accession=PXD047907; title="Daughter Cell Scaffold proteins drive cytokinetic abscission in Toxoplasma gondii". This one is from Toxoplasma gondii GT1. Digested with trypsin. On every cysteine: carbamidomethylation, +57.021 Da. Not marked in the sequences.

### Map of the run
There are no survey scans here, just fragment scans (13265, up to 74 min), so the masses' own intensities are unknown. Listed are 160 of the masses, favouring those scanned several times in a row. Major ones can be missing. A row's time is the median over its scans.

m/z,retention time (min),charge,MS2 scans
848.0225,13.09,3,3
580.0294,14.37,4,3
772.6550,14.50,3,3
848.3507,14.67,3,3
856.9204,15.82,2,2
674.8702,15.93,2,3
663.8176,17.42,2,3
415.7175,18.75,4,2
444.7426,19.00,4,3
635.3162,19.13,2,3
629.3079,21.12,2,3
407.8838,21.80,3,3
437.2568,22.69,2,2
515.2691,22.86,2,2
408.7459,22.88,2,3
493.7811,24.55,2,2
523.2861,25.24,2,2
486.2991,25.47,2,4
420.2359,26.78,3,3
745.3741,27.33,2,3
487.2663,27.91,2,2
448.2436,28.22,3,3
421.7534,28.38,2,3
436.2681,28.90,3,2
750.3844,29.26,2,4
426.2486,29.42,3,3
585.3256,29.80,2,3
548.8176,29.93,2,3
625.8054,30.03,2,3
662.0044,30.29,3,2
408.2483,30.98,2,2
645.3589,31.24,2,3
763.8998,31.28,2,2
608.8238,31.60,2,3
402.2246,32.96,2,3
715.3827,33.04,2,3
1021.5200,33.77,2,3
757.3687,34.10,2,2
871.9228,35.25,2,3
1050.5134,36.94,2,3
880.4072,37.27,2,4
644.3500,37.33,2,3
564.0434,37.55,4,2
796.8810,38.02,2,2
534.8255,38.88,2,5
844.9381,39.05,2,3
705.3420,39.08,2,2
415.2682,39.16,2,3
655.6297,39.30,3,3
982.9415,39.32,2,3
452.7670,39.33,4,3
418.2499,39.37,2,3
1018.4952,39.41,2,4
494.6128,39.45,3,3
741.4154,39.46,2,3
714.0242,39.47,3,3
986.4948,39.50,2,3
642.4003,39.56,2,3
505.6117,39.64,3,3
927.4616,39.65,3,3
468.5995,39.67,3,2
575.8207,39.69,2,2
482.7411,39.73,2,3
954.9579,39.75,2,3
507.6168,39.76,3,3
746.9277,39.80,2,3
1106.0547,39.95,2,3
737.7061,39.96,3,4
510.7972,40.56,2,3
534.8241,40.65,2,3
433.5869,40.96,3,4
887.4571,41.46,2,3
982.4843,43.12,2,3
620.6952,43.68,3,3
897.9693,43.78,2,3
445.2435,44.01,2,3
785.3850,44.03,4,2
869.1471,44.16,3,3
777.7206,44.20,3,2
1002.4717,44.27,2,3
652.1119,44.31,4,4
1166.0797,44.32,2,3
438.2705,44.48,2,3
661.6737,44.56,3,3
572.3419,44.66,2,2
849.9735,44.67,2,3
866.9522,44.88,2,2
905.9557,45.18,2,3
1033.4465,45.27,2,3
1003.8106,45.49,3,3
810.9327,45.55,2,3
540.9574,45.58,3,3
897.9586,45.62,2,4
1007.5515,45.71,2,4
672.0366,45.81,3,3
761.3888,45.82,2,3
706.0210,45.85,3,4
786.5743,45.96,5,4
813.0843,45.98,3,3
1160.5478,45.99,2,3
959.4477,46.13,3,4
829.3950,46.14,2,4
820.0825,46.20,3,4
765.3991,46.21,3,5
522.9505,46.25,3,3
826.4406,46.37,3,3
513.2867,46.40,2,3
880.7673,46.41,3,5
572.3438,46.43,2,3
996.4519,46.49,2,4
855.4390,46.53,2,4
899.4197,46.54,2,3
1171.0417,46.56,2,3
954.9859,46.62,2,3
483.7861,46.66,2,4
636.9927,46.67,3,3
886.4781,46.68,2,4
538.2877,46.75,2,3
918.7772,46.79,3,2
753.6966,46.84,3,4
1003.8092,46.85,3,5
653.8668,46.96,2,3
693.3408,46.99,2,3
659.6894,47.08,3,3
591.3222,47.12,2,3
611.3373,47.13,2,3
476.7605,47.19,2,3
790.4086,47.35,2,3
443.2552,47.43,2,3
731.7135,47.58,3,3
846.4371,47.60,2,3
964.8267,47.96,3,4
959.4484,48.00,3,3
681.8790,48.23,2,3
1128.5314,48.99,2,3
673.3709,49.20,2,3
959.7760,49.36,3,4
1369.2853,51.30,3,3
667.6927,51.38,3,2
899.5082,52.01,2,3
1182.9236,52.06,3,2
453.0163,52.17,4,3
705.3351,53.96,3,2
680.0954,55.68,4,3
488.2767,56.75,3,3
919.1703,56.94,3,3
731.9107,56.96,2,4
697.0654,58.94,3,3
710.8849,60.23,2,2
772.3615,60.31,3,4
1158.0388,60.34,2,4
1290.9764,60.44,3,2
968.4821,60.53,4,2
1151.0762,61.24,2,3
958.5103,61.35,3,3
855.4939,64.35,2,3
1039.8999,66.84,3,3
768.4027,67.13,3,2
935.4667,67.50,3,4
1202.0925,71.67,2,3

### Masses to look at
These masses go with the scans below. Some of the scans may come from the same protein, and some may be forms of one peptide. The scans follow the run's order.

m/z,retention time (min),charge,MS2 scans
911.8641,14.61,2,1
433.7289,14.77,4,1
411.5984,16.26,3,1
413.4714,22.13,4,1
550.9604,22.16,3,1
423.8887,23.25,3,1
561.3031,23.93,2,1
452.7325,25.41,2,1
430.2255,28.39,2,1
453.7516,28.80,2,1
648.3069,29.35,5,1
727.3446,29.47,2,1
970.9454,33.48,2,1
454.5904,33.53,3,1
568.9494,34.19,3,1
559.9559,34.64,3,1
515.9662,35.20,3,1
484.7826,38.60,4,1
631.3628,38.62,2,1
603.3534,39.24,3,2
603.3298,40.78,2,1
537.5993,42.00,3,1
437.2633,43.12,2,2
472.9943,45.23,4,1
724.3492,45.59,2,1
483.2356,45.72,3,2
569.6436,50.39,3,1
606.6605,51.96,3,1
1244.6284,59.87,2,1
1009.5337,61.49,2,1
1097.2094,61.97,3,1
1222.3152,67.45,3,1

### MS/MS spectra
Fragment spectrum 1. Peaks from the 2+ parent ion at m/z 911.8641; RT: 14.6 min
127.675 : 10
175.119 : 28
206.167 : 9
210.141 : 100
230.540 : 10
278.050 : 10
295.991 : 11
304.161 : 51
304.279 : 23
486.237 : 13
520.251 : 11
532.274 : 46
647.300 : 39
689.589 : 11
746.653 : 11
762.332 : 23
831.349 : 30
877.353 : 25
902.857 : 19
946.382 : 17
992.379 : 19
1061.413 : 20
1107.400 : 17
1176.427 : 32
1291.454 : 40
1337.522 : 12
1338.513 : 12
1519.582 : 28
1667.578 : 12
Marked peaks: y1 +R (175.119), y2 +E (304.161), y4 +VE (532.274), y5 +D (647.300), y6 +D (762.332), y7 +D (877.353), y8 +D (992.379), y9 +D (1107.400), y11 +TE (1337.522), b4 (486.237), b7 +TED (831.349), b8 +D (946.382), b9 +D (1061.413), b10 +D (1176.427), b11 +D (1291.454), b13 +VE (1519.582), prec-H2O^2+ (902.857), y11 isotope (1338.513)
Candidate peptides:
#1 AREETEDDDDDVEER | firm, 99%
Protein: Transmembrane protein (TGGT1_249570, S7WG79)

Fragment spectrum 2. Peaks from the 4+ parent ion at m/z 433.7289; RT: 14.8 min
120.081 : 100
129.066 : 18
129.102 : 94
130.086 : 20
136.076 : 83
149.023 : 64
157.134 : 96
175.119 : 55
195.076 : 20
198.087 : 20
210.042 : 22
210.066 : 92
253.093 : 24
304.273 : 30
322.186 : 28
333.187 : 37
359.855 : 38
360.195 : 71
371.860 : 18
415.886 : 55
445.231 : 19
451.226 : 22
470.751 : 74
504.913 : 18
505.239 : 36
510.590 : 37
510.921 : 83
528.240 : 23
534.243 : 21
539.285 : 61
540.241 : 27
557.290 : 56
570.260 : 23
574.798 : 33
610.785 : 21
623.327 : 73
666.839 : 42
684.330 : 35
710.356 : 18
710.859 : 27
Marked peaks: y1 +R (175.119), y3 +AS (333.187), y9^2+ (470.751), y10^2+ +H (539.285), y10^3+ (359.855), y11^2+ +A (574.798), y12^2+ +P (623.327), y12^3+ (415.886), y13^2+ +S (666.839), y14^2+ +S (710.356), y5-NH3 (528.240), a2 (157.134), y14^2+ isotope (710.859)
Candidate peptides:
#1 ALQSSPAHAAPRPDASR | firm, 99%
Protein: Phospholipase, patatin family protein (TGGT1_305140, S7UI90)

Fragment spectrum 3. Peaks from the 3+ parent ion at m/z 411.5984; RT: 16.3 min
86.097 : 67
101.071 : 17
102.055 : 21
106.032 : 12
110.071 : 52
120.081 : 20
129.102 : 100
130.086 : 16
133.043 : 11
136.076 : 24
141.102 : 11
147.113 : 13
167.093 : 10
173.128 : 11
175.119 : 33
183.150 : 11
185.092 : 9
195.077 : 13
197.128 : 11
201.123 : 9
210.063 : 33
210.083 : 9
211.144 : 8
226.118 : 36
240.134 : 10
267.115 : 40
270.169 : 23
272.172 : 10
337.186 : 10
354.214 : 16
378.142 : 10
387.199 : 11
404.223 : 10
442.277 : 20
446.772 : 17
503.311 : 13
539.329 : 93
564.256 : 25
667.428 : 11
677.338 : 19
Marked peaks: y1 +R (175.119), y2 +P (272.172), y4 +AV (442.277), y5 +P (539.329), y5^2+ (270.169), y6 +K (667.428), y8^2+ +PQ (446.772), y9^2+ +L (503.311), y3-NH3 (354.214), b2-NH3 (211.144), L/I immonium (86.097), Q immonium (101.071)
Candidate peptides:
#1 KVLPQKPAVPR | firm, 99%
Protein: Transmembrane protein (TGGT1_254470, S7VVL5)

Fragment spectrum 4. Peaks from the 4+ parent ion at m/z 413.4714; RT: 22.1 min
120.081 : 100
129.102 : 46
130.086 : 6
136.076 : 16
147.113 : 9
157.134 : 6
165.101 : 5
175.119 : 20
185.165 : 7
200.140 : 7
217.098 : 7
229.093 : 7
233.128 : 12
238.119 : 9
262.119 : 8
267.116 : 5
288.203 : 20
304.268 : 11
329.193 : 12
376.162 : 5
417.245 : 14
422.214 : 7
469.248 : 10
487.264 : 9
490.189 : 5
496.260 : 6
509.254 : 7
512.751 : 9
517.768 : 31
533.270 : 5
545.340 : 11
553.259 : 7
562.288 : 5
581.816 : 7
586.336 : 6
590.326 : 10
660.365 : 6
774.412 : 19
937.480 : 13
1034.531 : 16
Marked peaks: y1 +R (175.119), y2 +L (288.203), y3 +E (417.245), y4 +K (545.340), y5 +D (660.365), y6 +N (774.412), y7 +Y (937.480), y7^2+ (469.248), y8 +P (1034.531), y8^2+ (517.768), y9^2+ +K (581.816), b2 +FN (262.119), b3 +N (376.162), b8^2+ (496.260), y8-NH3^2+ (509.254), NN internal (229.093), F immonium (120.081), Y immonium (136.076)
Candidate peptides:
#1 FNNLKPYNDKELR | firm, 99%
Protein: Protein kinase (TGGT1_259710, S7WEG4)

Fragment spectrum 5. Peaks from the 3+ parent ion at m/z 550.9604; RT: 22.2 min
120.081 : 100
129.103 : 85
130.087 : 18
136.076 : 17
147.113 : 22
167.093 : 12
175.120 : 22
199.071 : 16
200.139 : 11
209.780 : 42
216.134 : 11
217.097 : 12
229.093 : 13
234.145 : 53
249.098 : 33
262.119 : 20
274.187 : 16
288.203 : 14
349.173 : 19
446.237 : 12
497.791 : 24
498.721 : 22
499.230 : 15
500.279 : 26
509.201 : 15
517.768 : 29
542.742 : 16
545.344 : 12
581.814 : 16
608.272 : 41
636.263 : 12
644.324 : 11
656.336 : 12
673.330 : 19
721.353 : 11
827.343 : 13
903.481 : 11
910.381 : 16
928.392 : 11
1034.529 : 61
The same neutral mass as scan 4, at another charge and at about the same time. Recurring here: scan 4's b2, y1, y2, y4, y8, y8^2+ and y9^2+.
Marked peaks: y1 +R (175.120), y2 +L (288.203), y4 +KE (545.344), y8 (1034.529), y8^2+ (517.768), y9^2+ +K (581.814), b2 +FN (262.119), b11-H2O^2+ (673.330), F immonium (120.081), Y immonium (136.076)
Candidate peptides:
#1 FNNLKPYNDKELR | firm, 99%
Protein: Protein kinase (TGGT1_259710, S7WEG4)

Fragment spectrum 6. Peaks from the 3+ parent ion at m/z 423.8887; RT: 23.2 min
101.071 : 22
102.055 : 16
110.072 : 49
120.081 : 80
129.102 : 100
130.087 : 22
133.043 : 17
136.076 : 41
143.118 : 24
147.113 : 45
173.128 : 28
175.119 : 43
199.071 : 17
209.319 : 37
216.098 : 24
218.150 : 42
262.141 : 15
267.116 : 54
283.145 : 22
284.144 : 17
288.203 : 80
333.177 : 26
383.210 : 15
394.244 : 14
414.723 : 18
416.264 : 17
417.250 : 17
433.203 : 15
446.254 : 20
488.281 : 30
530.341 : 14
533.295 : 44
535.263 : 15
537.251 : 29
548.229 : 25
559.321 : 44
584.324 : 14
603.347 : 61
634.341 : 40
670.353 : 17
Marked peaks: y1 +K (147.113), y2 +A (218.150), y3 +D (333.177), y5 +SL (533.295), y6 +T (634.341), b4 (537.251), y1-H2O (129.102), y1-NH3 (130.087), F immonium (120.081), C(cam) immonium (133.043)
Candidate peptides:
#1 KFTCVTSLDAK | firm, 99%
Protein: Protein kinase (TGGT1_259710, S7WEG4)

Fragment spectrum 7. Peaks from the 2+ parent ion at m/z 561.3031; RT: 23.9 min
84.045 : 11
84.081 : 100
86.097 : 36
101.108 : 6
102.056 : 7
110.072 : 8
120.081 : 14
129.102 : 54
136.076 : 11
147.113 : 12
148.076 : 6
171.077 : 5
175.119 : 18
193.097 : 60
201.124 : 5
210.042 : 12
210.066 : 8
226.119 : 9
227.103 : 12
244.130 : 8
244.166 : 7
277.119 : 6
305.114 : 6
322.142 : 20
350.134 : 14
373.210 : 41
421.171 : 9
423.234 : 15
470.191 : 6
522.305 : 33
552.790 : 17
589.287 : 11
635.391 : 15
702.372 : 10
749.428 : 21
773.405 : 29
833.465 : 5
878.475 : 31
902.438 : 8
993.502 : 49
Marked peaks: y1 +R (175.119), y3 +TF (423.234), y4 +V (522.305), y5 +I (635.391), y6 +N (749.428), y7 +E (878.475), y8 +D (993.502), b2 +KD (244.130), b2-H2O (226.119), b2-NH3 (227.103), b4-NH3 (470.191), a1 (101.108), prec-NH3^2+ (552.790), E-H2O immonium (84.045), K-NH3 immonium (84.081), L/I immonium (86.097), E immonium (102.056), F immonium (120.081)
Candidate peptides:
#1 KDENIVTFR | firm, 99%
Protein: isoleucine--tRNA ligase (TGGT1_207640, S7UJP0)

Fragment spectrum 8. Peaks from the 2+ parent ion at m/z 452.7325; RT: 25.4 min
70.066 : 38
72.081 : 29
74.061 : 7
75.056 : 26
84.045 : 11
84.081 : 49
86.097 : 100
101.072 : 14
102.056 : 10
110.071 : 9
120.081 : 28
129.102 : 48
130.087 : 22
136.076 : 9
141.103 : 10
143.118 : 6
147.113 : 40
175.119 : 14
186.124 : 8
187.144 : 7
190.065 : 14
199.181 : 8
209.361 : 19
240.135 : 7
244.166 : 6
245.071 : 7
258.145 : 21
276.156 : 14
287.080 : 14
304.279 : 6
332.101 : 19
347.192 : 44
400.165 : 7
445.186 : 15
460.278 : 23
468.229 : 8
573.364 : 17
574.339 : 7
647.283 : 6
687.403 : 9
Marked peaks: no assignments
Candidate peptides: unassigned

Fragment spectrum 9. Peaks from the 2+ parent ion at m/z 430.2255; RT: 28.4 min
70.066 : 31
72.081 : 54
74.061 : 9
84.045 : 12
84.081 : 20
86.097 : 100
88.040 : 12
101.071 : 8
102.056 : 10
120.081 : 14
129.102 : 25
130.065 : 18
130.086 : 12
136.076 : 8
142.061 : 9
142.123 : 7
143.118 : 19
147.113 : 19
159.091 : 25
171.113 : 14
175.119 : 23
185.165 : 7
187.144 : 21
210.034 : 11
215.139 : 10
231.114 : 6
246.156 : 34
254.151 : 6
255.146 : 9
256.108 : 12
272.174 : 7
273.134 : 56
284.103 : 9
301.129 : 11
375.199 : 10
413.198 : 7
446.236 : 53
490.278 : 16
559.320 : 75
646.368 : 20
Marked peaks: y1 +R (175.119), y2 +A (246.156), y3 +E (375.199), y4 +A (446.236), y5 +L (559.320), b2 +NW (301.129), b2-NH3 (284.103), a2 (273.134), E-H2O immonium (84.045), L/I immonium (86.097), E immonium (102.056), W immonium (159.091)
Candidate peptides:
#1 NWLAEAR | firm, 99%
Protein: isoleucine--tRNA ligase (TGGT1_207640, S7UJP0)

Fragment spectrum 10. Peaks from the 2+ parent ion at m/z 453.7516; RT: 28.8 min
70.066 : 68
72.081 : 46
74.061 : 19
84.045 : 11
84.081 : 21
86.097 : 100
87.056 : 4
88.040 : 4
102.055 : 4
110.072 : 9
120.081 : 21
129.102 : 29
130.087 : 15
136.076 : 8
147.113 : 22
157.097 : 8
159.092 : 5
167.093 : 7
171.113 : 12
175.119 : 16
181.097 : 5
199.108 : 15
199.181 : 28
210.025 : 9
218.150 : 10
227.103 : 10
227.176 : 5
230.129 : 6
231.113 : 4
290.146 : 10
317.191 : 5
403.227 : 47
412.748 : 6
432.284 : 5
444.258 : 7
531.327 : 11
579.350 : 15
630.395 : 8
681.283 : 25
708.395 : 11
Marked peaks: y1 +K (147.113), y2 +A (218.150), y4 +TL (432.284), y5 +F (579.350), y6 +E (708.395), y7^2+ +P (403.227), b2 +TP (199.108), y1-H2O (129.102), y1-NH3 (130.087), b2-H2O (181.097), a1 (74.061), a2 (171.113), PE internal (227.103), P immonium (70.066), E-H2O immonium (84.045), K-NH3 immonium (84.081), L/I immonium (86.097), E immonium (102.055), F immonium (120.081)
Candidate peptides:
#1 TPEFTLAK | firm, 99%
Protein: Protein kinase (TGGT1_259710, S7WEG4)

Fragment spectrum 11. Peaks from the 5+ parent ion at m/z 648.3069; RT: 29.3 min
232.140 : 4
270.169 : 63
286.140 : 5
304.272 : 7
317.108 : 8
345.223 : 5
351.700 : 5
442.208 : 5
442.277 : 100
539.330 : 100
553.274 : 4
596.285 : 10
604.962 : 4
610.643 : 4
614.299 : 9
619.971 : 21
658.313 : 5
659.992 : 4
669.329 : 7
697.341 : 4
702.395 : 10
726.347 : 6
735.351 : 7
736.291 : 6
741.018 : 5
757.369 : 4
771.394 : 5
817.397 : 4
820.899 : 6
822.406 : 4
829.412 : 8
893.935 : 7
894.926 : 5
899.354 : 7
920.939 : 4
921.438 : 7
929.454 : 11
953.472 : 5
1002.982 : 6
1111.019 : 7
Marked peaks: no assignments
Candidate peptides: no reliable match

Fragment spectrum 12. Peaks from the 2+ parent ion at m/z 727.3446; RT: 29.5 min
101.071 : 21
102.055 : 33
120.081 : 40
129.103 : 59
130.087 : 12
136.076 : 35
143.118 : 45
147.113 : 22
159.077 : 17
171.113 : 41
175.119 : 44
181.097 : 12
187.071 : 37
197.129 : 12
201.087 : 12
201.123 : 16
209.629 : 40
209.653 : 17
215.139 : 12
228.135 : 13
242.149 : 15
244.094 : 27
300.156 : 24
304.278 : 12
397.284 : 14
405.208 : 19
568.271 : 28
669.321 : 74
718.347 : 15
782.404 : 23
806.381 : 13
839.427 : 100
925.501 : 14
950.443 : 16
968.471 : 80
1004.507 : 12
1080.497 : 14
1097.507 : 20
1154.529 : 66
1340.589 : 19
Marked peaks: y1 +R (175.119), y3 +TE (405.208), y4 +Y (568.271), y5 +T (669.321), y6 +L (782.404), y7 +G (839.427), y8 +E (968.471), y9 +E (1097.507), y10 +G (1154.529), y12 +GE (1340.589), b2 +LG (171.113), b3 +E (300.156), y8-H2O (950.443), y9-NH3 (1080.497), a2 (143.118), prec-H2O^2+ (718.347), GE-CO internal (159.077), GE internal (187.071), LT-H2O internal (197.129), LT internal (215.139), GEG internal (244.094), E immonium (102.055), Y immonium (136.076)
Candidate peptides:
#1 LGEGEEGLTYTER | firm, 99%
Protein: RFTS domain-containing protein (TGGT1_228120, S7UWZ2)

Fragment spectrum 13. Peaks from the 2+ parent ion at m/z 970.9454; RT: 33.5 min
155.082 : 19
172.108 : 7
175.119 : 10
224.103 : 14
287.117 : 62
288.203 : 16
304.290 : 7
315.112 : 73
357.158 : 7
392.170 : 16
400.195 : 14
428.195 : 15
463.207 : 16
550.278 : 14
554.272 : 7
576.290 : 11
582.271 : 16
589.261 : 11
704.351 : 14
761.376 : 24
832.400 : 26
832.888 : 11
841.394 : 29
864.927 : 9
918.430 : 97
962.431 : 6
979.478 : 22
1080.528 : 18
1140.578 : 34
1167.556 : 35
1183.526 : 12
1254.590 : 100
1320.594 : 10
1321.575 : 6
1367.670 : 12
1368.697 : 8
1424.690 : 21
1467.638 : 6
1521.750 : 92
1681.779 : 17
Marked peaks: y1 +R (175.119), y2 +I (288.203), y10 (1183.526), y11 +H (1320.594), y12 +F (1467.638), b3-H2O (357.158), prec-NH3^2+ (962.431)
Candidate peptides:
#1 CLTVFHADTEYNSDIR | good, 90%
Protein: isoleucine--tRNA ligase (TGGT1_207640, S7UJP0)

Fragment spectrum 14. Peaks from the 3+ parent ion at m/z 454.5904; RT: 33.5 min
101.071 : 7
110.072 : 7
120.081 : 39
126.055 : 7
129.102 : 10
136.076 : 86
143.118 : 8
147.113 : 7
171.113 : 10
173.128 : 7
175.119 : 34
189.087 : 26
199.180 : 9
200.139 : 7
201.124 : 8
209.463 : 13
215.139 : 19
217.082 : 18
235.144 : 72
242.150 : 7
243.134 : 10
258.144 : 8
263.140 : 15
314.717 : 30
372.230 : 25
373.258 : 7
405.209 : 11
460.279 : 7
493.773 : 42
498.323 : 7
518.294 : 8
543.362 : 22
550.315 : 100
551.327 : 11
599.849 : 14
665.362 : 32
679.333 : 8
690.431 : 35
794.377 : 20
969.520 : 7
Marked peaks: y1 +R (175.119), y5^2+ (314.717), y6^2+ +D (372.230), y9^2+ +GAD (493.773), y10^2+ +L (550.315), y11^2+ +V (599.849), b2 +YV (263.140), y9-NH3 (969.520), a2 (235.144), LG-CO internal (143.118), LG internal (171.113), LGA internal (242.150), Y immonium (136.076)
Candidate peptides:
#1 YVLGADDLALRR | firm, 99%
Protein: isoleucine--tRNA ligase (TGGT1_207640, S7UJP0)

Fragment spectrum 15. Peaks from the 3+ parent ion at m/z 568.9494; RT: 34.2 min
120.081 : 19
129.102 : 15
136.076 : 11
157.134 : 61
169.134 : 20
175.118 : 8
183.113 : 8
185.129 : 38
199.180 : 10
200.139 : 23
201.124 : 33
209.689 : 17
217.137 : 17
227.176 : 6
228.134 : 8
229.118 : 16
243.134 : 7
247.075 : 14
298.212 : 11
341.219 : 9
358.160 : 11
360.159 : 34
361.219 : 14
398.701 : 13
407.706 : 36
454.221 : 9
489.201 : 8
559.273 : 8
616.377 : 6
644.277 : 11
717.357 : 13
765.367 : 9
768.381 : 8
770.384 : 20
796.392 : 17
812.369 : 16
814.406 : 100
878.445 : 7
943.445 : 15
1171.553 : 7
Marked peaks: no assignments
Candidate peptides: no peptide assigned

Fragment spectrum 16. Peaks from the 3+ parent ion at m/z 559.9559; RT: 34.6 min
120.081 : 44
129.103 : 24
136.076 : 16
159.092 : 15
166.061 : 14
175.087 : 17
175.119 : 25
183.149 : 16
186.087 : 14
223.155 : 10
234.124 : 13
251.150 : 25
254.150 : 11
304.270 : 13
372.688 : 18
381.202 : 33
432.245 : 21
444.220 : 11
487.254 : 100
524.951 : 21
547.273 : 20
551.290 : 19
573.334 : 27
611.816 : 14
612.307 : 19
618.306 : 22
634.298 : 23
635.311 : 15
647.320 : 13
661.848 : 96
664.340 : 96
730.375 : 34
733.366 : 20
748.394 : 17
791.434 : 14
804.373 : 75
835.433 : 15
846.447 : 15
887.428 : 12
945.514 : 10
Marked peaks: y4 (432.245), y5 +N(+0.98) (547.273), y6 +A (618.306), y8 +GE (804.373), b6 (664.340), b7^2+ +P (381.202), y1-H2O (129.103), b6-NH3 (647.320), b7-NH3^2+ (372.688)
Candidate peptides:
#1 GLHLENPLGEAN(+0.98)GVEK | good, 90%
Protein: isoleucine--tRNA ligase (TGGT1_207640, S7UJP0)

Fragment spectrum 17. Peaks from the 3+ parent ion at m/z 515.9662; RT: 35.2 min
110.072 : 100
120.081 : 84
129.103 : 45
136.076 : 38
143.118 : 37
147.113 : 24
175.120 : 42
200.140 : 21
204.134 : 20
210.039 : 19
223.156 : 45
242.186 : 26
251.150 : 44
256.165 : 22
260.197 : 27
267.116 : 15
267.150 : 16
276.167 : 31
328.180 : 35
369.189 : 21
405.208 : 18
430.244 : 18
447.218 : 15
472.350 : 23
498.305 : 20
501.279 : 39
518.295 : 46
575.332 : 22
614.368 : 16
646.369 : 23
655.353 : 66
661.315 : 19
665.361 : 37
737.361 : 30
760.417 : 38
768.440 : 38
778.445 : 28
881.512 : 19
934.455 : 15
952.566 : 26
Marked peaks: y1 +R (175.120), y2 +T (276.167), y3 +E (405.208), y4 +L (518.295), y5 +H (655.353), y5^2+ (328.180), y6 +L (768.440), y7 +L (881.512), y8 +A (952.566), b2 +HL (251.150), b6 (665.361), b7 +L (778.445), a2 (223.156), H immonium (110.072)
Candidate peptides:
#1 HLTELALLHLETR | firm, 99%
Protein: Thioredoxin domain-containing protein (TGGT1_291810, A0A125YQ96)

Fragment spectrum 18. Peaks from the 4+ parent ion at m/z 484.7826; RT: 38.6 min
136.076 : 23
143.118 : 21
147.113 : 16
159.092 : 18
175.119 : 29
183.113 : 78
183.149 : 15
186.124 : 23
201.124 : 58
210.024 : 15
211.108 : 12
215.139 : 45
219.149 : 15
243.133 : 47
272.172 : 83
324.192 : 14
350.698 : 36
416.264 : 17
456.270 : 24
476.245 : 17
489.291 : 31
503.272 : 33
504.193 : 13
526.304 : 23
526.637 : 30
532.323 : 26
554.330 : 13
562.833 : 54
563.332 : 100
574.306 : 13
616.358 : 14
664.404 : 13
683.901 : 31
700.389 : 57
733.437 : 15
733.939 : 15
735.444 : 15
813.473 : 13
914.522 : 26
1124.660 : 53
Marked peaks: y3 +LRQ (416.264), y4 +F (563.332), y5 +H (700.389), y5^2+ (350.698), y6 +I (813.473), y7 +T (914.522), y9 +PL (1124.660), y9^2+ (562.833), y12^2+ +GGK (683.901), y12^3+ (456.270), y13^2+ +V (733.437), y13^3+ (489.291), b2-H2O (211.108), b3-H2O (324.192), a2 (201.124), GK internal (186.124), LT internal (215.139), LE internal (243.133), y13^2+ isotope (733.939)
Candidate peptides:
#1 EVLEVGGKPLTIHFLRQ | firm, 99%
Protein: isoleucine--tRNA ligase (TGGT1_207640, S7UJP0)

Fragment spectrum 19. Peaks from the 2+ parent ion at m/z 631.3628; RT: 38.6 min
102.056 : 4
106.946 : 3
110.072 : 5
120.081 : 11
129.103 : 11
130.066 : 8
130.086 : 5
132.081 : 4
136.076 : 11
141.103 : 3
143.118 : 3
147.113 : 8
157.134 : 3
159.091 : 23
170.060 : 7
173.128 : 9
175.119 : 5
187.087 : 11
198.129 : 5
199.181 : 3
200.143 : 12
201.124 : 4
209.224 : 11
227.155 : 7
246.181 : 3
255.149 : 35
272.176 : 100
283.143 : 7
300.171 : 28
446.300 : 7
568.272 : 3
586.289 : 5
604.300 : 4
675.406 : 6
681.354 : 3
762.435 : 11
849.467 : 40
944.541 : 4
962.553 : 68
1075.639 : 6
Marked peaks: y1 +K (147.113), y2 +V (246.181), y4 +SL (446.300), y6 +TQ (675.406), y7 +S (762.435), y8 +S (849.467), y9 +I (962.553), y10 +I (1075.639), b2 +WI (300.171), y1-H2O (129.103), y1-NH3 (130.086), y9-H2O (944.541), a2 (272.176), IS-CO internal (173.128), IS internal (201.124), W immonium (159.091)
Candidate peptides:
#1 WIISSTQSLVK | firm, 99%
Protein: isoleucine--tRNA ligase (TGGT1_207640, S7UJP0)

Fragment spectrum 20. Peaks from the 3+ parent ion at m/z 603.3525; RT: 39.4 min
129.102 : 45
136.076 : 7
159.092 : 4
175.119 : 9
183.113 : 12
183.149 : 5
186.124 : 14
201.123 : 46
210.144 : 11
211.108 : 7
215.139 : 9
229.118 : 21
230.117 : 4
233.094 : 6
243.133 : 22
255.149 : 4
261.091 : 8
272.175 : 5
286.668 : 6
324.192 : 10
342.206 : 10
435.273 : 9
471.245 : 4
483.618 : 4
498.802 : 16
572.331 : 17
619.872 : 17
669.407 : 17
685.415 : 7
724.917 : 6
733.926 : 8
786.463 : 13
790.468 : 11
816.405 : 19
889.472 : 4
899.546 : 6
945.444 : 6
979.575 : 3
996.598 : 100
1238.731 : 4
Compared with scan 18, the neutral mass is about 128.07 Da lighter. Shifted by that mass, divided by the ion's charge: that scan's y4 to 435.273 (y3 here), y5 to 572.331 (y4 here), y5^2+ to 286.668 (y4^2+ here), y6 to 685.415 (y5 here), y7 to 786.463 (y6 here).
Marked peaks: y1 +R (175.119), y3 +FL (435.273), y4 +H (572.331), y4^2+ (286.668), y5 +I (685.415), y6 +T (786.463), y7 +L (899.546), y8 +P (996.598), y8^2+ (498.802), y11 +GGK (1238.731), y11^2+ (619.872), y12^2+ +V (669.407), y13^2+ +E (733.926), y14^2+ +L (790.468), b2 +EV (229.118), b3 +L (342.206), b4 +E (471.245), y8-NH3 (979.575), y13-H2O^2+ (724.917), b2-H2O (211.108), b3-H2O (324.192), a2 (201.123), GK internal (186.124), LT internal (215.139), LE internal (243.133)
Candidate peptides:
#1 EVLEVGGKPLTIHFLR | firm, 99%
Protein: isoleucine--tRNA ligase (TGGT1_207640, S7UJP0)

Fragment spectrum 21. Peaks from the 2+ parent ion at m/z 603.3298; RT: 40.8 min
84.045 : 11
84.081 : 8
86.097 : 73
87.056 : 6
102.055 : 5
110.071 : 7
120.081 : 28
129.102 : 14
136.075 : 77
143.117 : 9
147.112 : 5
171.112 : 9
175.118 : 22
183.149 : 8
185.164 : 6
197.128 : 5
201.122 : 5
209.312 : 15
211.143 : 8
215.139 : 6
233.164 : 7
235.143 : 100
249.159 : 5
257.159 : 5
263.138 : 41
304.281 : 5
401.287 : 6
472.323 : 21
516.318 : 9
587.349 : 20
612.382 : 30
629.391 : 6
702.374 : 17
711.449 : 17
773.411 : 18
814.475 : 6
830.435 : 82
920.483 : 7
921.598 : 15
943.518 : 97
Marked peaks: y1 +R (175.118), y4 +LAL (472.323), y5 +D (587.349), y6 +D (702.374), y7 +A (773.411), y8 +G (830.435), y9 +L (943.518), b2 +YV (263.138), a2 (235.143), LG-CO internal (143.117), LG internal (171.112), L/I immonium (86.097), Y immonium (136.075)
Candidate peptides:
#1 YVLGADDLALR | firm, 99%
Protein: isoleucine--tRNA ligase (TGGT1_207640, S7UJP0)

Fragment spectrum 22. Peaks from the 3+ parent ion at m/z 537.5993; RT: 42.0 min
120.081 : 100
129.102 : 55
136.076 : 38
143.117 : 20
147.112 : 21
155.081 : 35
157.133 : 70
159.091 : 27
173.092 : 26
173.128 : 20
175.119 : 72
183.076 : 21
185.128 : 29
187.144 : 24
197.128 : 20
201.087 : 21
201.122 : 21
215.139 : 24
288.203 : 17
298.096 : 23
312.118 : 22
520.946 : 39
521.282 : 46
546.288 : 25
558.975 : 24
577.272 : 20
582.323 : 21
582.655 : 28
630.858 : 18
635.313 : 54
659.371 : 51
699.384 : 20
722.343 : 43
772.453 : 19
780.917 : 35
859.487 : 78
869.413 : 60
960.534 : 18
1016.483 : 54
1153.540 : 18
Marked peaks: y1 +R (175.119), y5 (635.313), y6 +S (722.343), y7 +F (869.413), y8 +F (1016.483), y9 +H (1153.540), y9^2+ (577.272), b2 +LA (185.128), a2 (157.133), F immonium (120.081)
Candidate peptides:
#1 LAICHFFSPTFDR | firm, 99%
Protein: Thioredoxin domain-containing protein (TGGT1_291810, A0A125YQ96)

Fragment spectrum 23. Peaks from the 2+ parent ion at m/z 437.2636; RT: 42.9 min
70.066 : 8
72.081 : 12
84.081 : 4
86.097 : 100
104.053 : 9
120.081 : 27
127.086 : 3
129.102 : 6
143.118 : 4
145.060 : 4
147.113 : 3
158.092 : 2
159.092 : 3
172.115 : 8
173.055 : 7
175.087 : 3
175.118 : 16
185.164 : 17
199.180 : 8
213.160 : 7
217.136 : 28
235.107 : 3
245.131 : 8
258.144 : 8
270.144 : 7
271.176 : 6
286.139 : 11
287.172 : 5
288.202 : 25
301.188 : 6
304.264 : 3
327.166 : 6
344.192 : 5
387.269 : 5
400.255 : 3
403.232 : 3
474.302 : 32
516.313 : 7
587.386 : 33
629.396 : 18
Marked peaks: y1 +R (175.118), y2 +I (288.202), y3 +V (387.269), y4 +E (516.313), y5 +L (629.396), b2 +PF (245.131), y1-NH3 (158.092), y2-NH3 (271.176), VI-CO internal (185.164), VI internal (213.160), P immonium (70.066), V immonium (72.081), L/I immonium (86.097), F immonium (120.081)
Candidate peptides:
#1 PFLEVIR | speculative, 35%
#2 MLLLDLR | speculative, 25%
#3 MLIIDLR | speculative, 25%
#4 other | speculative, 15%

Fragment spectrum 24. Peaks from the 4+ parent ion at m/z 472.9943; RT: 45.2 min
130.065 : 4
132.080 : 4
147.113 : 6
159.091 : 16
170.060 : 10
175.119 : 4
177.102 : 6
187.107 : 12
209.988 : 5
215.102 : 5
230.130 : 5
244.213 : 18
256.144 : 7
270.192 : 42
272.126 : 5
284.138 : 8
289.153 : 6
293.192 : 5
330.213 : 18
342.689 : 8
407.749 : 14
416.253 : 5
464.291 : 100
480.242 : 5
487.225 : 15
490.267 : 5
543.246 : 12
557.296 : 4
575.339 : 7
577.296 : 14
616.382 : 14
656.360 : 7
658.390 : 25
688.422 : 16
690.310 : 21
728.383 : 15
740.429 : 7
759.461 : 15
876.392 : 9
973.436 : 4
Marked peaks: y1 +R (175.119), y4 +HAC (543.246), y4^2+ (272.126), y5 +F (690.310), y6 +W (876.392), y7 +P (973.436), y7^2+ (487.225), b2 +DV (215.102), b5 +VKD (557.296), b6 +V (656.360), a2 (187.107), KDVF internal (490.267), W immonium (159.091)
Candidate peptides:
#1 DVVKDVFLPWFHACR | firm, 99%
Protein: isoleucine--tRNA ligase (TGGT1_207640, S7UJP0)

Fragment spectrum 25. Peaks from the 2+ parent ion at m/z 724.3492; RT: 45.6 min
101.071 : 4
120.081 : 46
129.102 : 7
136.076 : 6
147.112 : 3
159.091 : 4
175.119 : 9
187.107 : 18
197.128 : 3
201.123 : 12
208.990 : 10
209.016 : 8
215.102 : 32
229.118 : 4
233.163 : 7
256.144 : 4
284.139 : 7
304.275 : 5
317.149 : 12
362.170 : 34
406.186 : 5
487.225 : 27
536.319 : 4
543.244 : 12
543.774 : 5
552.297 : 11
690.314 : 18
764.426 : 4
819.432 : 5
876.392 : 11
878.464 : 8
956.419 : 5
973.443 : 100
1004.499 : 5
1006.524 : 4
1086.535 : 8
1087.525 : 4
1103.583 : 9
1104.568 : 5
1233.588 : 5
Against scan 24, this peptide measures about 441.26 Da lighter. Shared peaks include scan 24's b2, y1, y4, y5, y6, y7 and y7^2+.
Marked peaks: y1 +R (175.119), y3 +AC (406.186), y4 +H (543.244), y5 +F (690.314), y6 +W (876.392), y7 +P (973.443), y7^2+ (487.225), y8 +L (1086.535), y9 +F (1233.588), b2 +DV (215.102), b3 +F (362.170), y7-NH3 (956.419), a2 (187.107), PW-CO internal (256.144), PW internal (284.139), F immonium (120.081), W immonium (159.091)
Candidate peptides:
#1 DVFLPWFHACR | firm, 99%
Protein: isoleucine--tRNA ligase (TGGT1_207640, S7UJP0)

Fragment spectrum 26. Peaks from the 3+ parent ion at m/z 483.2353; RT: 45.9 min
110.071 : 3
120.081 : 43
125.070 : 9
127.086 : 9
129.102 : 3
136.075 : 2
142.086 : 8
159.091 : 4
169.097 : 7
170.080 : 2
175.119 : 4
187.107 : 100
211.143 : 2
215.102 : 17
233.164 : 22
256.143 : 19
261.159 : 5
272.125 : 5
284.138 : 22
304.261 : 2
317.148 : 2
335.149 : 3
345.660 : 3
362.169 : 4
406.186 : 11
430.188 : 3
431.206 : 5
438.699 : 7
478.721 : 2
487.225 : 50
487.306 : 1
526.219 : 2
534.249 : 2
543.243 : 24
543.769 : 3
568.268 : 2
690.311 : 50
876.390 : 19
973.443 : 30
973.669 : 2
Same neutral mass as scan 25, in a different charge state and at about the same time. The peaks in common include that scan's b3, y1, y3, y4, y5, y6, y7 and y7^2+.
Marked peaks: y1 +R (175.119), y2 +C (335.149), y3 +A (406.186), y4 +H (543.243), y4^2+ (272.125), y5 +F (690.311), y5^2+ (345.660), y6 +W (876.390), y6^2+ (438.699), y7 +P (973.443), y7^2+ (487.225), y8^2+ +L (543.769), b2 +DV (215.102), b3 +F (362.169), y4-NH3 (526.219), y6-NH3^2+ (430.188), a2 (187.107), LP internal (211.143), FL-CO internal (233.164), PW-CO internal (256.143), FL internal (261.159), PW internal (284.138), PWF internal (431.206), PWFH internal (568.268), H immonium (110.071), F immonium (120.081), W immonium (159.091)
Candidate peptides:
#1 DVFLPWFHACR | firm, 99%
Protein: isoleucine--tRNA ligase (TGGT1_207640, S7UJP0)

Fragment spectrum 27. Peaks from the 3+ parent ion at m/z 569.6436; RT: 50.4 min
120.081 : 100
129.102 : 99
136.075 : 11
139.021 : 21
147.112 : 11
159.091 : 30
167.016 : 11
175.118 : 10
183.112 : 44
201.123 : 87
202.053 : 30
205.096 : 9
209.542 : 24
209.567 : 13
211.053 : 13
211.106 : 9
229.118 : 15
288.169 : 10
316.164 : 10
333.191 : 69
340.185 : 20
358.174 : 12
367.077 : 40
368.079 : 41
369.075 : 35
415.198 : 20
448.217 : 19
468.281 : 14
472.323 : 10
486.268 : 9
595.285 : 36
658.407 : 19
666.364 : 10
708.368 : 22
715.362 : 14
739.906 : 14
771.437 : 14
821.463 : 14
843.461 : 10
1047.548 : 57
Marked peaks: y1 +K (147.112), y2 +W (333.191), y3 +D (448.217), y4 +F (595.285), y5 +I (708.368), y8 +PLE (1047.548), y11^2+ +GVK (666.364), y12^2+ +F (739.906), b2 +EV (229.118), y1-H2O (129.102), y2-NH3 (316.164), b2-H2O (211.106), b3-H2O (358.174), b4-H2O (415.198), a2 (201.123), FG internal (205.096), PLE internal (340.185), KPLE internal (468.281), PLEIFD internal (715.362), F immonium (120.081), W immonium (159.091)
Candidate peptides:
#1 EVFGVKPLEIFDWK | firm, 99%
Protein: Transmembrane protein (TGGT1_254470, S7VVL5)

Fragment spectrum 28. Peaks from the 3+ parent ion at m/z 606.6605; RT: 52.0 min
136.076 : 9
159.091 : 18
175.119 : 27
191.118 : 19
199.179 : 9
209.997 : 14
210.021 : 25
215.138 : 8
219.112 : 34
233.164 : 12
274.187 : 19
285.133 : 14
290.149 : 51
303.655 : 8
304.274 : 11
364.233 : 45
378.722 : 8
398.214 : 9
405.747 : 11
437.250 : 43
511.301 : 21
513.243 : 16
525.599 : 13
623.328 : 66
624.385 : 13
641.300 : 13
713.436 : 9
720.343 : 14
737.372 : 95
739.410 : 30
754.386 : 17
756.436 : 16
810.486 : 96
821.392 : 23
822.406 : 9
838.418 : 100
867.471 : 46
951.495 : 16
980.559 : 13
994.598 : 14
Marked peaks: y1 +R (175.119), y2 +V (274.187), y3 +Y (437.250), y4 +W (623.328), y5 +N (737.372), y6 +T (838.418), y7 +L (951.495), b3 +LLH (364.233), b4 +F (511.301), b5 +L (624.385), b6 +D (739.410), b7 +Q (867.471), b8 +L (980.559), y4-NH3^2+ (303.655), y5-NH3 (720.343), y6-NH3 (821.392), a2 (199.179), LT internal (215.138), HF internal (285.133), LHF internal (398.214), HFLD internal (513.243), Y immonium (136.076), W immonium (159.091)
Candidate peptides:
#1 LLHFLDQLTNWYVR | firm, 99%
Protein: isoleucine--tRNA ligase (TGGT1_207640, S7UJP0)

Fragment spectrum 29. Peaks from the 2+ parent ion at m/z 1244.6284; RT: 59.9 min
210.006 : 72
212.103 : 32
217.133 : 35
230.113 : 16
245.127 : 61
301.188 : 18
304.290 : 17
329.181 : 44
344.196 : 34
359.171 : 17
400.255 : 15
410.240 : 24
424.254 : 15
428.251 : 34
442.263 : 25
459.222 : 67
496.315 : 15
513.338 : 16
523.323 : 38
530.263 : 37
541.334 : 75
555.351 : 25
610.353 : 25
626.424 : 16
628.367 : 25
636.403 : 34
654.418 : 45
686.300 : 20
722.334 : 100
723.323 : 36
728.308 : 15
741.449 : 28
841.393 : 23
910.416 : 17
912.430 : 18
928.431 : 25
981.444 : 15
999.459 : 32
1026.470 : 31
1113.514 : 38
Marked peaks: y7 (722.334), b3 +GTA (230.113), b4 +V (329.181), b5 +V (428.251), b6 +L (541.334), b7 +I (654.418), b8 +S (741.449), b3-H2O (212.103), b5-H2O (410.240), b6-H2O (523.323), b7-H2O (636.403), a4 (301.188), a5 (400.255), a6 (513.338), a7 (626.424), PFV internal (344.196), NPF internal (359.171), PFVD internal (459.222), PFVDA internal (530.263)
Candidate peptides:
#1 GTAVVLISPVDGTEEIANPFVDASS | good, 90%
Protein: U6 snRNA-associated Sm family protein (TGGT1_286560, A0A125YNH5)

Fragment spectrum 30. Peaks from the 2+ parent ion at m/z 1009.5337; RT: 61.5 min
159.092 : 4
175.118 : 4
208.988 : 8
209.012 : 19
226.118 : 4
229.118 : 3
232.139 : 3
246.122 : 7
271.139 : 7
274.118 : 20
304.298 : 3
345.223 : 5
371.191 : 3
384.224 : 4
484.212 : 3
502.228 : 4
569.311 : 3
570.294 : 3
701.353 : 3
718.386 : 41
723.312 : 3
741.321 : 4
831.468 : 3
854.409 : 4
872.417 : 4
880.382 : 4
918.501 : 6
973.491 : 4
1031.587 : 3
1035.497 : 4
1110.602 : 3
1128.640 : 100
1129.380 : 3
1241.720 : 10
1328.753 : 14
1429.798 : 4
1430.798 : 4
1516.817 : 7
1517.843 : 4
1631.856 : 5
Marked peaks: y1 +R (175.118), y2 +G (232.139), y3 +L (345.223), y6 +PFE (718.386), y7 +I (831.468), y8 +S (918.501), y9 +L (1031.587), y10 +P (1128.640), y11 +L (1241.720), y12 +S (1328.753), y13 +T (1429.798), y14 +S (1516.817), y15 +D (1631.856), b2 +SW (274.118), b4 +LD (502.228), y6-NH3 (701.353), b4-H2O (484.212), b8-H2O (872.417), a2 (246.122), LD internal (229.118), W immonium (159.092), y13 isotope (1430.798)
Candidate peptides:
#1 SWLDSTSLPLSIPFELGR | firm, 99%
Protein: RFTS domain-containing protein (TGGT1_228120, S7UWZ2)

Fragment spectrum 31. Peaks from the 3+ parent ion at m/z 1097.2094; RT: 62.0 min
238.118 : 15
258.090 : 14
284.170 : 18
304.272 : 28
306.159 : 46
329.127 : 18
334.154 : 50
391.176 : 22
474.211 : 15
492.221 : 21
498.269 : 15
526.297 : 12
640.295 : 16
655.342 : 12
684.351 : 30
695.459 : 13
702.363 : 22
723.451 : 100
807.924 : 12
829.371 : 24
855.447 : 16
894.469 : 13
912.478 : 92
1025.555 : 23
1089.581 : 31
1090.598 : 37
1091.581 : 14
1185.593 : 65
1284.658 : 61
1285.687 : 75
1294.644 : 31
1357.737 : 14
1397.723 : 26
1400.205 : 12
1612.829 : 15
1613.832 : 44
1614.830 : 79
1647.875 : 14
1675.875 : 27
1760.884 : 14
Marked peaks: y2 +HK (284.170), y4 +EL (526.297), y5 +E (655.342), y7 +SL (855.447), y8 +G (912.478), y9 +I (1025.555), y10 +C (1185.593), y11 +V (1284.658), y12 +I (1397.723), y14 +SQ (1612.829), y22^2+ (1294.644), b2 +FW (334.154), b3 +G (391.176), b4 +T (492.221), b6 +PI (702.363), y8-H2O (894.469), b4-H2O (474.211), b6-H2O (684.351), a2 (306.159), PLWT internal (498.269)
Candidate peptides:
#1 FWGTPIPLWTSEDFSQIVCIGSLEELHK | firm, 99%
Protein: isoleucine--tRNA ligase (TGGT1_207640, S7UJP0)

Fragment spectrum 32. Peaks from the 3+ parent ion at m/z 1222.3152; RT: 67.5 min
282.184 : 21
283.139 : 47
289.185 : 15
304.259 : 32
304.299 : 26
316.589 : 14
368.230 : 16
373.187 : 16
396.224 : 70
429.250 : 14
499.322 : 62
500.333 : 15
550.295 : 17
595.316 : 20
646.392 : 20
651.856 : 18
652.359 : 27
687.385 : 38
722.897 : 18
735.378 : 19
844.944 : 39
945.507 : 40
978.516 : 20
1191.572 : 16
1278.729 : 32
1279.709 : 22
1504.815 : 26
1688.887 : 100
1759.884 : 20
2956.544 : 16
Marked peaks: y3 +AAK (289.185), y5 +PL (499.322), y6 +F (646.392), y11 (1278.729), y13 +PE (1504.815), y15 +PS (1688.887), y15^2+ (844.944), b3 +NPA (283.139), b4 +I (396.224), b7 +PQN (735.378), b9 +PL (945.507), a4 (368.230), PFQ internal (373.187), PFIA internal (429.250), PQNPL internal (550.295)
Candidate peptides:
#1 NPAIPQNPLPFIAASTCLAPSPEPFQFLFPLAAK | good, 90%
Protein: RFTS domain-containing protein (TGGT1_228120, S7UWZ2)

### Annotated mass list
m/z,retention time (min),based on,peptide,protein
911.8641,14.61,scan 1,AREETEDDDDDVEER,Transmembrane protein (S7WG79)
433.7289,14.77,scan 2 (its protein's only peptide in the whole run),ALQSSPAHAAPRPDASR,"Phospholipase, patatin family protein (S7UI90) (rests on one peptide)"
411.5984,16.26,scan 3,KVLPQKPAVPR,Transmembrane protein (S7VVL5)
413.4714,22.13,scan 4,FNNLKPYNDKELR,Protein kinase (S7WEG4)
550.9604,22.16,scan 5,FNNLKPYNDKELR,Protein kinase (S7WEG4)
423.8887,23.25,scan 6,KFTCVTSLDAK,Protein kinase (S7WEG4)
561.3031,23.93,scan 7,KDENIVTFR,isoleucine--tRNA ligase (S7UJP0)
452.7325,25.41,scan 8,no label,-
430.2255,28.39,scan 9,NWLAEAR,isoleucine--tRNA ligase (S7UJP0)
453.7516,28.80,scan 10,TPEFTLAK,Protein kinase (S7WEG4)
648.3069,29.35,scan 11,no label,-
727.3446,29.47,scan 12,LGEGEEGLTYTER,RFTS domain-containing protein (S7UWZ2)
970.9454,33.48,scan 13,CLTVFHADTEYNSDIR,isoleucine--tRNA ligase (S7UJP0)
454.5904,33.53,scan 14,YVLGADDLALRR,isoleucine--tRNA ligase (S7UJP0)
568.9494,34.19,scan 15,no label,-
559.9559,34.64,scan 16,GLHLENPLGEAN(+0.98)GVEK,isoleucine--tRNA ligase (S7UJP0)
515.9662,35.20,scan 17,HLTELALLHLETR,Thioredoxin domain-containing protein (A0A125YQ96)
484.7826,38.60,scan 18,EVLEVGGKPLTIHFLRQ,isoleucine--tRNA ligase (S7UJP0)
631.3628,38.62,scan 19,WIISSTQSLVK,isoleucine--tRNA ligase (S7UJP0)
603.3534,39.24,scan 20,EVLEVGGKPLTIHFLR,isoleucine--tRNA ligase (S7UJP0)
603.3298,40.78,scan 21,YVLGADDLALR,isoleucine--tRNA ligase (S7UJP0)
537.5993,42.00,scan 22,LAICHFFSPTFDR,Thioredoxin domain-containing protein (A0A125YQ96)
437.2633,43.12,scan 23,PFLEVIR (only a guess),-
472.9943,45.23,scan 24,DVVKDVFLPWFHACR,isoleucine--tRNA ligase (S7UJP0)
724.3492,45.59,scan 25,DVFLPWFHACR,isoleucine--tRNA ligase (S7UJP0)
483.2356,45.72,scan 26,DVFLPWFHACR,isoleucine--tRNA ligase (S7UJP0)
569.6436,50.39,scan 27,EVFGVKPLEIFDWK,Transmembrane protein (S7VVL5)
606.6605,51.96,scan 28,LLHFLDQLTNWYVR,isoleucine--tRNA ligase (S7UJP0)
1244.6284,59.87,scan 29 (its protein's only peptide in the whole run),GTAVVLISPVDGTEEIANPFVDASS,U6 snRNA-associated Sm family protein (A0A125YNH5) (rests on one peptide)
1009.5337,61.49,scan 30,SWLDSTSLPLSIPFELGR,RFTS domain-containing protein (S7UWZ2)
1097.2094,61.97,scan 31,FWGTPIPLWTSEDFSQIVCIGSLEELHK,isoleucine--tRNA ligase (S7UJP0)
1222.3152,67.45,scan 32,NPAIPQNPLPFIAASTCLAPSPEPFQFLFPLAAK,RFTS domain-containing protein (S7UWZ2)

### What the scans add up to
- Scans 3 and 27: 2 peptides of Transmembrane protein (TGGT1_254470, S7VVL5). These scans cover residues 379-392 and 605-615 of its 732 residues.
- Scans 4, 5, 6 and 10: 3 peptides of Protein kinase (TGGT1_259710, S7WEG4). These scans cover residues 95-107, 132-139 and 215-225 of its 251 residues.
- Scans 7, 9, 13, 14, 16, 18, 19, 20, 21, 24, 25, 26, 28 and 31: 13 peptides of isoleucine--tRNA ligase (TGGT1_207640, S7UJP0). These scans cover residues 456-464, 611-617, 626-653, 813-827, 862-872, 890-903, 1014-1029, 1103-1114, 1203-1218 and 1226-1242 of its 1242 residues.
- Scans 12, 30 and 32: 3 peptides of RFTS domain-containing protein (TGGT1_228120, S7UWZ2). These scans cover residues 698-710, 1233-1266 and 3359-3376 of its 3946 residues.
- Scans 17 and 22: 2 peptides of Thioredoxin domain-containing protein (TGGT1_291810, A0A125YQ96). These scans cover residues 105-117 and 124-136 of its 218 residues.